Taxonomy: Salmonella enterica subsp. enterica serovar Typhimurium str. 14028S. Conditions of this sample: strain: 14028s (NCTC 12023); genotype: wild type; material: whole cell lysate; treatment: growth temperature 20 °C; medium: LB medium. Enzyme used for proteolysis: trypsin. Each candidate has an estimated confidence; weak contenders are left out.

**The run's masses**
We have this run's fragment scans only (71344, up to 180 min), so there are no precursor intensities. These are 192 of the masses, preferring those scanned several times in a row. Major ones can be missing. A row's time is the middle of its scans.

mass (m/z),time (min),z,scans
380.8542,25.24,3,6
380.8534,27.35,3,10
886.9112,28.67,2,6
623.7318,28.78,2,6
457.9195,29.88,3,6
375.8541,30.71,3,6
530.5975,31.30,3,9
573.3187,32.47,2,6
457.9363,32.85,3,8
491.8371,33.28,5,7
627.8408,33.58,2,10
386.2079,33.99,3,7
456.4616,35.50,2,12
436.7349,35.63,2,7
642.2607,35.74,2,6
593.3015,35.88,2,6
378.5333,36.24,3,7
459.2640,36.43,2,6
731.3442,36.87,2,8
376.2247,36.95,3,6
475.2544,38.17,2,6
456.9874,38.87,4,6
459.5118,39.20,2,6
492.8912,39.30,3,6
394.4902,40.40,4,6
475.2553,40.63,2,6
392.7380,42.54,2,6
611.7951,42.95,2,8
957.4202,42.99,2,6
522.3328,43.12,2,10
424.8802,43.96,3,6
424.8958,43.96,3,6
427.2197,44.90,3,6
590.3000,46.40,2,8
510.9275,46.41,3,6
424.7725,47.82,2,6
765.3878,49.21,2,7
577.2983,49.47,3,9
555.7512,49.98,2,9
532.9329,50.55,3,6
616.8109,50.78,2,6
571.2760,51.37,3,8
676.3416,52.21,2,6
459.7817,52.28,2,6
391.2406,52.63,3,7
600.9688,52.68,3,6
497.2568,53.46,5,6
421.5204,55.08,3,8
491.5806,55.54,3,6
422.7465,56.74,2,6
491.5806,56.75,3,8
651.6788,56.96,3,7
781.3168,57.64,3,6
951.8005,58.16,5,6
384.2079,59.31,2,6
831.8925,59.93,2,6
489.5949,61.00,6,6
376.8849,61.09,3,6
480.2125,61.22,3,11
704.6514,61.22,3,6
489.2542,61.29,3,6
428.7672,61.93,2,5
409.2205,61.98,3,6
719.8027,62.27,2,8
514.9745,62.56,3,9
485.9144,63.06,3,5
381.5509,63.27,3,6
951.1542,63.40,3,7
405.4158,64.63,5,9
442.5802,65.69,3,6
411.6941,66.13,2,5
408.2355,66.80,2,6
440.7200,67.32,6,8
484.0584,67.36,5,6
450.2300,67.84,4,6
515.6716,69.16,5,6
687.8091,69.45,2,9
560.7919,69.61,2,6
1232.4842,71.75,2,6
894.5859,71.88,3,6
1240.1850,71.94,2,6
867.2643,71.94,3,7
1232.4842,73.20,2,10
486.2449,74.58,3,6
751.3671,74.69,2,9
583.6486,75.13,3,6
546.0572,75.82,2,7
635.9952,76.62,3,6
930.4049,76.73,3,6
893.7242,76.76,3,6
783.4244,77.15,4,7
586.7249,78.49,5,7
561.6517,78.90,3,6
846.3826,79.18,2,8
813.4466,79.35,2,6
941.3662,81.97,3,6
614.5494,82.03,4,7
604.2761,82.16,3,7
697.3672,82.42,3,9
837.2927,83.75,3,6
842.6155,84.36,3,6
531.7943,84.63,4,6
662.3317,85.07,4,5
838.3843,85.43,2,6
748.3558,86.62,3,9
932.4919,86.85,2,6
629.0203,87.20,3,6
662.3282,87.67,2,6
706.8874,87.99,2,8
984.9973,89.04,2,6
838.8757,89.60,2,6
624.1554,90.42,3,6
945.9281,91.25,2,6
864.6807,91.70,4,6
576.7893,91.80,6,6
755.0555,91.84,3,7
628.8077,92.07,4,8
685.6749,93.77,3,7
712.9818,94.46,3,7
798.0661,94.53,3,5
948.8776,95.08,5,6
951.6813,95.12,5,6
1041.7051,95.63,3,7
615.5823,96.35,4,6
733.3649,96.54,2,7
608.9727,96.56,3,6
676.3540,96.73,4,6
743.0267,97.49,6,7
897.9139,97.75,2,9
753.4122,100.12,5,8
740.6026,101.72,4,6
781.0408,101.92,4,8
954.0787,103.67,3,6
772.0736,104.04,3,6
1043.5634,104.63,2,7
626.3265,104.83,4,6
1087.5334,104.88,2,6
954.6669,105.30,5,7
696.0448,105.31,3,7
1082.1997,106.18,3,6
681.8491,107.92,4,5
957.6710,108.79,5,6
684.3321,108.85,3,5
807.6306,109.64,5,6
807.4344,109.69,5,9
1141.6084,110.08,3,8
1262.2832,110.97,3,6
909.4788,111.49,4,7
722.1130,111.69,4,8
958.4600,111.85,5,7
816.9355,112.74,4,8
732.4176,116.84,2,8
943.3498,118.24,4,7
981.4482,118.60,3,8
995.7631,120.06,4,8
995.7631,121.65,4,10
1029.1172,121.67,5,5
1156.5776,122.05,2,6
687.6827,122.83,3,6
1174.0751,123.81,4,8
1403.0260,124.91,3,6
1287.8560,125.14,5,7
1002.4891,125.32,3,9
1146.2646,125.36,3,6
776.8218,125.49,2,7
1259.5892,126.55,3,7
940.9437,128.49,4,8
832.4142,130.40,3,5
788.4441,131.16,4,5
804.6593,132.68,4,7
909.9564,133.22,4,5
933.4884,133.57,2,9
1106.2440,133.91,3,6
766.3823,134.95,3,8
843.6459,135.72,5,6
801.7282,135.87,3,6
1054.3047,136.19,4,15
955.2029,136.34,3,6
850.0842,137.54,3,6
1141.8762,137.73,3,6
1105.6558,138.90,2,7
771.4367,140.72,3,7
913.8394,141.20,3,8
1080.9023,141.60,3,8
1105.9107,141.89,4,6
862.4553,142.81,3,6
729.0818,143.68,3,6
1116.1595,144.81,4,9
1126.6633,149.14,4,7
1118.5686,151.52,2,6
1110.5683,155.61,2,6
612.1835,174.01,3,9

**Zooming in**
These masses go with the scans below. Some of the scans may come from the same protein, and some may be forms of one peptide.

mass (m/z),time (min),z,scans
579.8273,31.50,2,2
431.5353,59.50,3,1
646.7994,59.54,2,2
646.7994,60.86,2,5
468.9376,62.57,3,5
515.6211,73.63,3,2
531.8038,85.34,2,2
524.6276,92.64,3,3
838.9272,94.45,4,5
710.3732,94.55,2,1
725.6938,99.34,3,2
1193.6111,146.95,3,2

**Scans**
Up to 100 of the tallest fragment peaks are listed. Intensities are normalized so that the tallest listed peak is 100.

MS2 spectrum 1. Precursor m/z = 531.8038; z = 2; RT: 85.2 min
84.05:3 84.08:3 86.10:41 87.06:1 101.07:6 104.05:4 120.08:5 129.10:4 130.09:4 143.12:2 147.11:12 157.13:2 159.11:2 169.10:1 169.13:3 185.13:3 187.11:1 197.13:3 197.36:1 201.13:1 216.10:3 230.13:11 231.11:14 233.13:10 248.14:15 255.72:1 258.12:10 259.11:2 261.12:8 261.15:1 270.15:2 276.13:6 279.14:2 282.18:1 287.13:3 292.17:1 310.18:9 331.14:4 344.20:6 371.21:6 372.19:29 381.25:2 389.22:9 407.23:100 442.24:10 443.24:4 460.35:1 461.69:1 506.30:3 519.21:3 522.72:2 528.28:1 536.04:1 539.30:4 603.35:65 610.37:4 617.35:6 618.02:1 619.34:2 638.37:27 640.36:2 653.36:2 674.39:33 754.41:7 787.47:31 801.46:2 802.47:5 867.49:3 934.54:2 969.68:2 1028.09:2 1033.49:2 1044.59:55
Peptide matches:
  QFLAPVPYK (prob. 0.99)
Marked peaks: 407.23 y3; 603.35 y5; 86.10 L/I immonium; 674.39 y6; 787.47 y7; 372.19 b3-NH3; 638.37 b6-H2O; 248.14 a2; 147.11 y1; 442.24 b4-H2O; 258.12 b2-H2O; 233.13 internal PY-CO; 389.22 b3; 310.18 y2; 261.12 internal PY; 276.13 b2; 101.07 a1; 371.21 b3-H2O; 120.08 F immonium; 539.30 b5-H2O; 129.10 y1-H2O; 130.09 y1-NH3; 506.30 y4; 169.13 internal PV-CO; 84.08 K-NH3 immonium; 197.13 internal PV; 84.05 Q-NH3 immonium; 185.13 internal LA; 259.11 b2-NH3; 157.13 internal LA-CO; 934.54 y8; 381.25 internal LAPV; 169.10 internal AP; 292.17 y2-H2O; 282.18 internal LAP

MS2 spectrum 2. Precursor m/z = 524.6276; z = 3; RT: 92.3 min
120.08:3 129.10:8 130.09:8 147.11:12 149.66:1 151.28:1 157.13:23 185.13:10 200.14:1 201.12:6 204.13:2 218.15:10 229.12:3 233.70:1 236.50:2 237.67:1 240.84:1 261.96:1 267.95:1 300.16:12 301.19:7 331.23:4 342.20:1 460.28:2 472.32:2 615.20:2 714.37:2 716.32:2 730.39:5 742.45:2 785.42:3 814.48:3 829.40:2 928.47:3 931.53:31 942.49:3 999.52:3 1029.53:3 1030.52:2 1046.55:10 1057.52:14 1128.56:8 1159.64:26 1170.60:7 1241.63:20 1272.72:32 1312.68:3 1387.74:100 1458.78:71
Peptide matches:
  LADLIDSRVEELAK (prob. 0.99)
Marked peaks: 1387.74 y12; 1458.78 y13; 1272.72 y11; 931.53 y8; 157.13 a2; 1241.63 b11; 300.16 b3; 147.11 y1; 1046.55 y9; 218.15 y2; 185.13 b2; 129.10 y1-H2O; 130.09 y1-NH3; 201.12 y2-NH3; 331.23 y3; 229.12 internal DL; 1029.53 y9-NH3; 460.28 y4; 200.14 y2-H2O; 342.20 internal DLI

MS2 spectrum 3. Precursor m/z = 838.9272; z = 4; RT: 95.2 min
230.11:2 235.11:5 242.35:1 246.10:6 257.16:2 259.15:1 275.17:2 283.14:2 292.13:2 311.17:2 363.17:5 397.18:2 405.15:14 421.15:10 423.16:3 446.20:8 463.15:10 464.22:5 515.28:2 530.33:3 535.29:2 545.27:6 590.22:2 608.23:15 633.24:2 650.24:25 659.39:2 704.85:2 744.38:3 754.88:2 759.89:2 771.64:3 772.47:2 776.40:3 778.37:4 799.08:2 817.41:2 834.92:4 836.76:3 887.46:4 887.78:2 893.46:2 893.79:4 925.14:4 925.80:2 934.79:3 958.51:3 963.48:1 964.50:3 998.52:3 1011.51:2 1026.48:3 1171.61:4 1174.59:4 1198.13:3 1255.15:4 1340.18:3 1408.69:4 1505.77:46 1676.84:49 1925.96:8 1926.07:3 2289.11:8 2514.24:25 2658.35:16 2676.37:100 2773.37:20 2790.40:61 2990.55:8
Peptide matches:
  AYQTVNPANNQLIKEYPPHTDADIEAALQK (prob. 0.99)
Marked peaks: 2676.37 y24; 2790.40 y25; 1676.84 p²⁺; 1505.77 y14; 2773.37 y25-NH3; 2658.35 y24-H2O; 2990.55 y27; 446.20 b4-H2O; 1925.96 y17; 545.27 b5-H2O; 363.17 b3; 235.11 b2; 464.22 b4; 834.92 y15²⁺; 1408.69 y13; 1174.59 y11; 958.51 y9; 836.76 y22³⁺; 530.33 y5; 744.38 y14-H2O²⁺; 311.17 internal VNP; 1011.51 y18-NH3²⁺; 275.17 y2; 772.47 y7; 397.18 internal NPAN; 292.13 internal YQ; 230.11 internal QT; 257.16 y5-NH3²⁺; 704.85 y13²⁺; 283.14 internal NPA; 963.48 y17²⁺

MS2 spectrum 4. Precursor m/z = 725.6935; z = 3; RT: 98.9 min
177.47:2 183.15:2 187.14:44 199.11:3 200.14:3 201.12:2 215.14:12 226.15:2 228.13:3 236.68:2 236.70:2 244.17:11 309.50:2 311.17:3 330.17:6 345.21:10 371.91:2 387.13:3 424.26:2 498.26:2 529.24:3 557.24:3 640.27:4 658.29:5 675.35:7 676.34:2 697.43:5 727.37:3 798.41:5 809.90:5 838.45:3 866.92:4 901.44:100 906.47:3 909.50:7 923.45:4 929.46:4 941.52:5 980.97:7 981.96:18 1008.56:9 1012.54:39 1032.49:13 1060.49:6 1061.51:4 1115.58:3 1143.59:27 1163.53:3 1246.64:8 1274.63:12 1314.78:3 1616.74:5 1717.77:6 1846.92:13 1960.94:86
Peptide matches:
  TLDIDRVQAMMPEC(cam)GITPK (prob. 0.99)
Marked peaks: 901.44 y8; 1960.94 y17; 187.14 a2; 1012.54 b9; 1143.59 b10; 1032.49 y9; 1274.63 b11; 215.14 b2; 244.17 y2; 345.21 y3; 1246.64 a11; 675.35 y6; 980.97 y17²⁺; 330.17 b3; 1717.77 b15; 658.29 internal PEC(cam)GIT; 941.52 b8; 866.92 y15²⁺; 923.45 y16²⁺; 228.13 internal VQ; 1163.53 y10; 200.14 internal VQ-CO; 387.13 internal PEC(cam); 557.24 internal PEC(cam)GI; 199.11 internal TP; 498.26 b9-NH3²⁺; 226.15 y2-H2O

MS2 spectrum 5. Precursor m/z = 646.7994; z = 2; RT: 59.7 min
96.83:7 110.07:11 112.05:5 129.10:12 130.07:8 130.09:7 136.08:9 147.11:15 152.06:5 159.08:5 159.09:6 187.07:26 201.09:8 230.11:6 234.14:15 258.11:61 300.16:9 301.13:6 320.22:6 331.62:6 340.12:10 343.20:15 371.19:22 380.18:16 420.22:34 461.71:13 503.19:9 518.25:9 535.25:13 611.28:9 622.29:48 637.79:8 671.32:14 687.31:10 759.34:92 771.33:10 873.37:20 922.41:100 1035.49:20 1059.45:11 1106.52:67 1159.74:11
Peptide matches:
  ADALYHSDWSK (prob. 0.99)
Marked peaks: 922.41 y7; 759.34 y6; 1106.52 y9; 258.11 b3; 622.29 y5; 420.22 y3; 187.07 b2; 371.19 b4; 1035.49 y8; 873.37 b8; 380.18 y6²⁺; 234.14 y2; 147.11 y1; 343.20 a4; 671.32 b6; 535.25 y4; 461.71 y7²⁺; 129.10 y1-H2O; 1059.45 b9; 110.07 H immonium; 340.12 internal HSD; 518.25 y8²⁺; 611.28 y10²⁺; 136.08 Y immonium; 503.19 internal YHSD; 637.79 p-H2O²⁺; 130.09 y1-NH3; 301.13 internal YH; 159.09 W immonium; 230.11 a3; 159.08 a2

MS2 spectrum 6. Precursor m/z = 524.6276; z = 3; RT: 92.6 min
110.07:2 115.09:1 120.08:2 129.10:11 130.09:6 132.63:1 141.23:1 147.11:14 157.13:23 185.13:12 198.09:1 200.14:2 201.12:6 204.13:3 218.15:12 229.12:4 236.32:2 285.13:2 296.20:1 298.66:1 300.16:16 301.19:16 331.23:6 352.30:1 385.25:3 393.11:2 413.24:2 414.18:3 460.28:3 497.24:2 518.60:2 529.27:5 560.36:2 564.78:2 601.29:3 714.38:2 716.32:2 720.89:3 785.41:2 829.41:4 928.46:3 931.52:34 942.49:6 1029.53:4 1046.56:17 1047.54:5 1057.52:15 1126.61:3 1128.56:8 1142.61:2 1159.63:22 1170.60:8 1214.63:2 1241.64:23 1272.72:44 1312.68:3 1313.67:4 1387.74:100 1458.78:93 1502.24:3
Same precursor as scan 2 and at about the same time. Shared peaks include that scan's y1, y2, y3, y4, y8, y11, y12 and y13.
Peptide matches:
  LADLIDSRVEELAK (prob. 0.99)
Marked peaks: 1387.74 y12; 1458.78 y13; 1272.72 y11; 931.52 y8; 157.13 a2; 1241.64 b11; 1159.63 y10; 300.16 b3; 147.11 y1; 185.13 b2; 218.15 y2; 129.10 y1-H2O; 331.23 y3; 201.12 y2-NH3; 130.09 y1-NH3; 229.12 internal DL; 460.28 y4; 385.25 a4; 720.89 y13-H2O²⁺; 1142.61 y10-NH3; 413.24 b4; 200.14 y2-H2O

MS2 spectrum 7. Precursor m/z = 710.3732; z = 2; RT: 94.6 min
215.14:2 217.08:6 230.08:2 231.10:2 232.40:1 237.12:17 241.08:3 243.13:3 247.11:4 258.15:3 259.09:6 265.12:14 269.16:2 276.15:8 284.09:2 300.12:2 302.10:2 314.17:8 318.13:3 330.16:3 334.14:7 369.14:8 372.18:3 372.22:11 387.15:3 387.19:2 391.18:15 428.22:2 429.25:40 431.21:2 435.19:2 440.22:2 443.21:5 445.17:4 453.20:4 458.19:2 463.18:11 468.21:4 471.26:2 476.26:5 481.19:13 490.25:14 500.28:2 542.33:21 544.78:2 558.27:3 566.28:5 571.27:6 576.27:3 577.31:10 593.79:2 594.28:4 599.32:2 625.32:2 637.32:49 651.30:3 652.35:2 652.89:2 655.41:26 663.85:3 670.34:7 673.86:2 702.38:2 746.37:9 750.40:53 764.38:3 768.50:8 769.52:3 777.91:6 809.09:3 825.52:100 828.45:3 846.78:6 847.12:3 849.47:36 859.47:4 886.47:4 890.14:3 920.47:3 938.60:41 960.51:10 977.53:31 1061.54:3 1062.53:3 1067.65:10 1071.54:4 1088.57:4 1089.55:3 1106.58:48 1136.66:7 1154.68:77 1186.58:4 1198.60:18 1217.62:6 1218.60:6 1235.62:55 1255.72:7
Peptide matches:
  ALEEQVLFVDEK (prob. 0.99)
Marked peaks: 1235.62 y10; 750.40 y6; 637.32 y5; 1106.58 y9; 849.47 y7; 977.53 y8; 391.18 y3; 490.25 y4; 960.51 y8-NH3; 276.15 y2; 369.14 internal EEQ-H2O; 314.17 b3; 670.34 b6; 1217.62 y10-H2O; 571.27 b5; 1218.60 y10-NH3; 443.21 b4; 1088.57 y9-H2O; 1089.55 y9-NH3; 258.15 y2-H2O; 387.15 internal EEQ; 544.78 y9-H2O²⁺
Looks chimeric with: YTSEIGIIIGPQK, charge 2, m/z 709.90; its peaks: 265.12 b2; 372.22 y3; 429.25 y4; 481.19 b4; 542.33 y5; 651.30 b6; 655.41 y6; 764.38 b7; 768.50 y7; 825.52 y8; 938.60 y9; 1067.65 y10; 1154.68 y11; 1255.72 y12

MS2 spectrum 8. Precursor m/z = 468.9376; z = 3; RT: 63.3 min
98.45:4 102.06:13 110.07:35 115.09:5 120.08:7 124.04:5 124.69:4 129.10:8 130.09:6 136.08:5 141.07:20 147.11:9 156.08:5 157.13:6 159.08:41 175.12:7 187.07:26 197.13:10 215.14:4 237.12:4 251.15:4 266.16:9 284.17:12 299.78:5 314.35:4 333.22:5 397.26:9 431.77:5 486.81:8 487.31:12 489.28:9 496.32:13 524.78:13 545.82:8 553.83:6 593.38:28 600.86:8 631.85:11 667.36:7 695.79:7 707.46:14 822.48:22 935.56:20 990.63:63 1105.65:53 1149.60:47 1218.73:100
Peptide matches:
  GEIDQRLPVLHK (prob. 0.99)
Marked peaks: 1218.73 y10; 990.63 y8; 1105.65 y9; 159.08 a2; 110.07 H immonium; 593.38 y5; 187.07 b2; 102.06 E immonium; 284.17 y2; 487.31 y8-NH3²⁺; 197.13 internal PV; 397.26 y3; 266.16 y2-H2O; 147.11 y1; 600.86 y10-H2O²⁺; 129.10 y1-H2O; 130.09 y1-NH3; 251.15 internal LH

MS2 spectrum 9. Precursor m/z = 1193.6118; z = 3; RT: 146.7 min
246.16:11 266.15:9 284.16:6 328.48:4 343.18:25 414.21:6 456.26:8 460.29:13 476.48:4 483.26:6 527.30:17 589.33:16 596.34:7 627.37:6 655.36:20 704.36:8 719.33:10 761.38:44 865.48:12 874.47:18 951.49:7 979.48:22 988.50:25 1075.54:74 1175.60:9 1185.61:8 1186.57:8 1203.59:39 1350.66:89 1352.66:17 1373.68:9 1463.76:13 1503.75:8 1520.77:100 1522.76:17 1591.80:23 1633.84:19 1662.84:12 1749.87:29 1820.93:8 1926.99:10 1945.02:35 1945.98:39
Peptide matches:
  GWVIAQPITYEDFLPVSAAGIFQSNLGDETLAR (prob. 0.99)
Marked peaks: 1520.77 b13; 1350.66 y12; 1075.54 y10; 761.38 y7; 1945.98 y19; 1203.59 y11; 1749.87 y17; 343.18 b3; 988.50 y9; 1591.80 y15; 655.36 b6; 1633.84 b14; 874.47 y8; 527.30 b5; 589.33 y5; 460.29 y4; 1463.76 y13; 865.48 b8; 1662.84 y16; 246.16 y2; 719.33 internal PITYED; 266.15 internal PVS-H2O; 1373.68 b12; 1503.75 y14-NH3; 1186.57 y11-NH3; 1185.61 y11-H2O; 456.26 b4; 704.36 y6; 627.37 a6; 284.16 internal PVS; 483.26 internal PVSAAG

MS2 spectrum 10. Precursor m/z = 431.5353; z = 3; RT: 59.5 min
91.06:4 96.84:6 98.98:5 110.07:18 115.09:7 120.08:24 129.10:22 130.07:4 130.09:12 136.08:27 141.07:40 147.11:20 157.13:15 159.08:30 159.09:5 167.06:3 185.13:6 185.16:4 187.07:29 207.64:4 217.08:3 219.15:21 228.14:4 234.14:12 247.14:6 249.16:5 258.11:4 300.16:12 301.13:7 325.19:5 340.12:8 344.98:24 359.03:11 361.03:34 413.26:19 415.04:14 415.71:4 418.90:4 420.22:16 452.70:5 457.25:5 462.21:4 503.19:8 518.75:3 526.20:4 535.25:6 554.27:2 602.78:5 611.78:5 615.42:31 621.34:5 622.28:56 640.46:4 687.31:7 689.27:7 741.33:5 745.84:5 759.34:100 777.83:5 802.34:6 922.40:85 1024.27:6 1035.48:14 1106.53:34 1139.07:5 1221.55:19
The same neutral mass as scan 5, at another charge and at about the same time. Recurring here: scan 5's y2, y3, y4, y5, y6, y7, y8 and y9.
Peptide matches:
  ADALYHSDWSK (prob. 0.99)
Marked peaks: 759.34 y6; 922.40 y7; 622.28 y5; 1106.53 y9; 159.08 a2; 187.07 b2; 136.08 Y immonium; 129.10 y1-H2O; 147.11 y1; 1221.55 y10; 110.07 H immonium; 420.22 y3; 157.13 internal AL-CO; 1035.48 y8; 300.16 internal DAL; 234.14 y2; 130.09 y1-NH3; 503.19 internal YHSD; 340.12 internal HSD; 301.13 internal YH; 185.13 internal AL; 535.25 y4; 741.33 y6-H2O; 159.09 W immonium; 452.70 y7-H2O²⁺; 526.20 internal HSDW; 258.11 b3

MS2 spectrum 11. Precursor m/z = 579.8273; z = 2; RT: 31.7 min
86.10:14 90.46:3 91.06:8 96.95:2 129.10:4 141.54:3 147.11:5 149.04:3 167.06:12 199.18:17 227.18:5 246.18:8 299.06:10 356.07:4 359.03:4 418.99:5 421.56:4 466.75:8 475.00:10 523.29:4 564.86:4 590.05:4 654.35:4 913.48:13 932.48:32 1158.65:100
Peptide matches:
  LIEQSRGEVK (prob. 0.90)
Marked peaks: 1158.65 p; 932.48 y8; 199.18 a2; 86.10 L/I immonium; 913.48 b8; 466.75 y8²⁺; 246.18 y2; 227.18 b2; 147.11 y1; 129.10 y1-H2O; 523.29 y9²⁺

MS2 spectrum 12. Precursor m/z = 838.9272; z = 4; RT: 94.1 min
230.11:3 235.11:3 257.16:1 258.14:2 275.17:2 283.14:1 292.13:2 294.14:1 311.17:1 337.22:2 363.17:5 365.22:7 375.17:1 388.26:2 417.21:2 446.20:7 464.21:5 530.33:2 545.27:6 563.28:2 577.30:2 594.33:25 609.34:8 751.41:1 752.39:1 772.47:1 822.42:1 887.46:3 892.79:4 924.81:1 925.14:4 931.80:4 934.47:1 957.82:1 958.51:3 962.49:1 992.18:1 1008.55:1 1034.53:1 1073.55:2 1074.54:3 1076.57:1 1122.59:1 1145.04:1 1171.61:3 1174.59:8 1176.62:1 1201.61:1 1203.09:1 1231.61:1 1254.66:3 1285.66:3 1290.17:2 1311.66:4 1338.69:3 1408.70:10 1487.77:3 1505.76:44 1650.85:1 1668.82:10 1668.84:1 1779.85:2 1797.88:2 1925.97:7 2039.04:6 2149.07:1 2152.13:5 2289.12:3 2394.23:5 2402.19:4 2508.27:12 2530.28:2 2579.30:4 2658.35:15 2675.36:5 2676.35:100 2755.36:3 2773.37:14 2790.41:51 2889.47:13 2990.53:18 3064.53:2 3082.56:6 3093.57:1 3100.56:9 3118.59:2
The same precursor as scan 3. The peaks in common include scan 3's y9, y11, y13, y14, y17, y24, y25 and y27.
Peptide matches:
  AYQTVNPANNQLIKEYPPHTDADIEAALQK (prob. 0.99)
Marked peaks: 2676.35 y24; 2790.41 y25; 1505.76 y14; 2990.53 y27; 2658.35 y24-H2O; 2773.37 y25-NH3; 2889.47 y26; 2508.27 y22; 1668.82 y15; 1408.70 y13; 3100.56 y28-H2O; 1174.59 y11; 1925.97 y17; 446.20 b4-H2O; 2039.04 y18; 545.27 b5-H2O; 2394.23 y21; 2152.13 y19; 363.17 b3; 464.21 b4; 1311.66 y12; 2579.30 y23; 892.79 y24³⁺; 958.51 y9; 230.11 internal QT; 235.11 b2; 1338.69 y24²⁺; 1254.66 y22²⁺; 1487.77 y14-H2O; 3118.59 y28; 275.17 y2; 1290.17 y23²⁺; 1797.88 y16; 530.33 y5; 258.14 y2-NH3; 1779.85 y16-H2O; 388.26 y3; 292.13 internal YQ; 1073.55 y10; 563.28 b5; 311.17 internal VNP; 283.14 internal NPA; 257.16 y2-H2O; 1076.57 y19²⁺

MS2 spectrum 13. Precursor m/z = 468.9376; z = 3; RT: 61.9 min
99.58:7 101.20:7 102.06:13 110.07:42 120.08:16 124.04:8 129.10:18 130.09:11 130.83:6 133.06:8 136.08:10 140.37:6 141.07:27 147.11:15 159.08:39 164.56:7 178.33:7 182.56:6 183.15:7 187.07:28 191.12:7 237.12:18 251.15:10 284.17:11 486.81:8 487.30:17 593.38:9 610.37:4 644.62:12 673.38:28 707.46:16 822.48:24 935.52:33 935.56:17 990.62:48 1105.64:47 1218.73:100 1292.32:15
Same precursor as scan 8. Recurring here: that scan's b2, y1, y2, y5, y8, y9 and y10.
Peptide matches:
  GEIDQRLPVLHK (prob. 0.99)
Marked peaks: 1218.73 y10; 990.62 y8; 1105.64 y9; 110.07 H immonium; 159.08 a2; 187.07 b2; 129.10 y1-H2O; 487.30 y8-NH3²⁺; 147.11 y1; 102.06 E immonium; 130.09 y1-NH3; 284.17 y2; 251.15 internal LH; 593.38 y5

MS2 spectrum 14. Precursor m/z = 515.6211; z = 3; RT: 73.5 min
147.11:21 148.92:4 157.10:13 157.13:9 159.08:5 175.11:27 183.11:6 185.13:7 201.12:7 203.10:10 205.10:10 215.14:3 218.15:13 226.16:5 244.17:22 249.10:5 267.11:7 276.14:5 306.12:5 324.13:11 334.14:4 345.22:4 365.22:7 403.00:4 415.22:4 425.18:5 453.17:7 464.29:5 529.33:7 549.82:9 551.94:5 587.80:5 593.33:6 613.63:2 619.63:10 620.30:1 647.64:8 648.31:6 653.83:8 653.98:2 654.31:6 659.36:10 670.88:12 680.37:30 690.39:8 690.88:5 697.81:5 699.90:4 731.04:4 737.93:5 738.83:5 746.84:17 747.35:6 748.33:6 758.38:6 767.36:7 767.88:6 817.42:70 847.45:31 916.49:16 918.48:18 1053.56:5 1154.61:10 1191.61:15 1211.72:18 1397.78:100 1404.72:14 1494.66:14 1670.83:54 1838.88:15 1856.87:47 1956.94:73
Peptide matches:
  FGEIEQRGVALTPK (prob. 0.99)
Marked peaks: 1397.78 y13; 244.17 y2; 147.11 y1; 1211.72 y11; 670.88 y12²⁺; 205.10 b2; 549.82 y10²⁺; 690.39 y13-H2O²⁺; 529.33 y5; 226.16 y2-H2O; 690.88 y13-NH3²⁺; 334.14 b3
Looks chimeric with: TTGEHEVNFQVHSEVFAK, charge 4, m/z 515.50; its peaks: 203.10 b2; 218.15 y2; 365.22 y3; 593.33 y5; 680.37 y6; 817.42 y7; 916.49 y8; 1670.83 y14

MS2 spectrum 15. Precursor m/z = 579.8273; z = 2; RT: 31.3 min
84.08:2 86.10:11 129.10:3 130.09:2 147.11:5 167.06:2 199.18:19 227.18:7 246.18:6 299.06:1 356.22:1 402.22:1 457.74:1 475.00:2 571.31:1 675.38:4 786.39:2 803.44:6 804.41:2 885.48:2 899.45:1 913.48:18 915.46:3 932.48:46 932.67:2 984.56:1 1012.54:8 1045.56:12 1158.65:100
The same precursor as scan 11 and at about the same time. Recurring here: scan 11's b2, b8, y1, y2 and y8.
Peptide matches:
  LIEQSRGEVK (prob. 0.99)
Marked peaks: 1158.65 p; 932.48 y8; 199.18 a2; 913.48 b8; 1045.56 y9; 86.10 L/I immonium; 1012.54 b9; 227.18 b2; 246.18 y2; 803.44 y7; 147.11 y1; 675.38 y6; 129.10 y1-H2O; 915.46 y8-NH3; 885.48 a8; 130.09 y1-NH3; 84.08 K-NH3 immonium; 571.31 b5; 457.74 y8-H2O²⁺; 402.22 y7²⁺; 356.22 b3

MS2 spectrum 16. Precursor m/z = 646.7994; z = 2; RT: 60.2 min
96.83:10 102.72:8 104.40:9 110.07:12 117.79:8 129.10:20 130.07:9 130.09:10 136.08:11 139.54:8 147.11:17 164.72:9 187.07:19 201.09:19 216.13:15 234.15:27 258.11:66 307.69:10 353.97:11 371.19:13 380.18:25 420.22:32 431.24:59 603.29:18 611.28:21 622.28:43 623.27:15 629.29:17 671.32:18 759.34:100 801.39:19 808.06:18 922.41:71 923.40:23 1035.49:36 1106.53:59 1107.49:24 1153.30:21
Same precursor as scan 5 and at about the same time. Recurring here: scan 5's y3, y5, y6, y6²⁺, y7, y8, y9 and y10²⁺.
Peptide matches:
  ADALYHSDWSK (prob. 0.99)
Marked peaks: 759.34 y6; 922.41 y7; 258.11 b3; 1106.53 y9; 622.28 y5; 1035.49 y8; 420.22 y3; 234.15 y2; 380.18 y6²⁺; 611.28 y10²⁺; 129.10 y1-H2O; 187.07 b2; 671.32 b6; 147.11 y1; 216.13 y2-H2O; 371.19 b4; 110.07 H immonium; 136.08 Y immonium; 130.09 y1-NH3

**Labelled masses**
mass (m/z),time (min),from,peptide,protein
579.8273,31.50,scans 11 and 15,LIEQSRGEVK,NAD-dependent aldehyde dehydrogenase (A0A0F6BB58)
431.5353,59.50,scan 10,ADALYHSDWSK,NAD-dependent aldehyde dehydrogenase (A0A0F6BB58)
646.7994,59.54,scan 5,ADALYHSDWSK,NAD-dependent aldehyde dehydrogenase (A0A0F6BB58)
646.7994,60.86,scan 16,ADALYHSDWSK,NAD-dependent aldehyde dehydrogenase (A0A0F6BB58)
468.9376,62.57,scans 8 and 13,GEIDQRLPVLHK,NAD-dependent aldehyde dehydrogenase (A0A0F6BB58)
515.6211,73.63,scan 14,FGEIEQRGVALTPK,2-oxoadipate dioxygenase/decarboxylase (A0A0F6B1P9)
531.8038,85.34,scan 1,QFLAPVPYK,NAD-dependent aldehyde dehydrogenase (A0A0F6BB58)
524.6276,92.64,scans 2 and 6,LADLIDSRVEELAK,NAD-dependent aldehyde dehydrogenase (A0A0F6BB58)
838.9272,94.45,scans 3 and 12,AYQTVNPANNQLIKEYPPHTDADIEAALQK,NAD-dependent aldehyde dehydrogenase (A0A0F6BB58)
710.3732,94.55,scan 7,ALEEQVLFVDEK,2-oxoadipate dioxygenase/decarboxylase (A0A0F6B1P9)
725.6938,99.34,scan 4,TLDIDRVQAMMPEC(cam)GITPK,2-oxoadipate dioxygenase/decarboxylase (A0A0F6B1P9)
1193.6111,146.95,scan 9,GWVIAQPITYEDFLPVSAAGIFQSNLGDETLAR,2-oxoadipate dioxygenase/decarboxylase (A0A0F6B1P9)

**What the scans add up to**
- Scans 1, 2, 3, 5, 6, 8, 10, 11, 12, 13, 15 and 16: 6 peptides of NAD-dependent aldehyde dehydrogenase (STM14_5430, A0A0F6BB58). These scans cover residues 2-68, 77-86 and 101-109 of its 456 residues.
- Scans 4, 7, 9 and 14: 4 peptides of 2-oxoadipate dioxygenase/decarboxylase (STM14_1964, A0A0F6B1P9). These scans cover residues 229-247, 269-280, 288-301 and 376-408 of its 447 residues.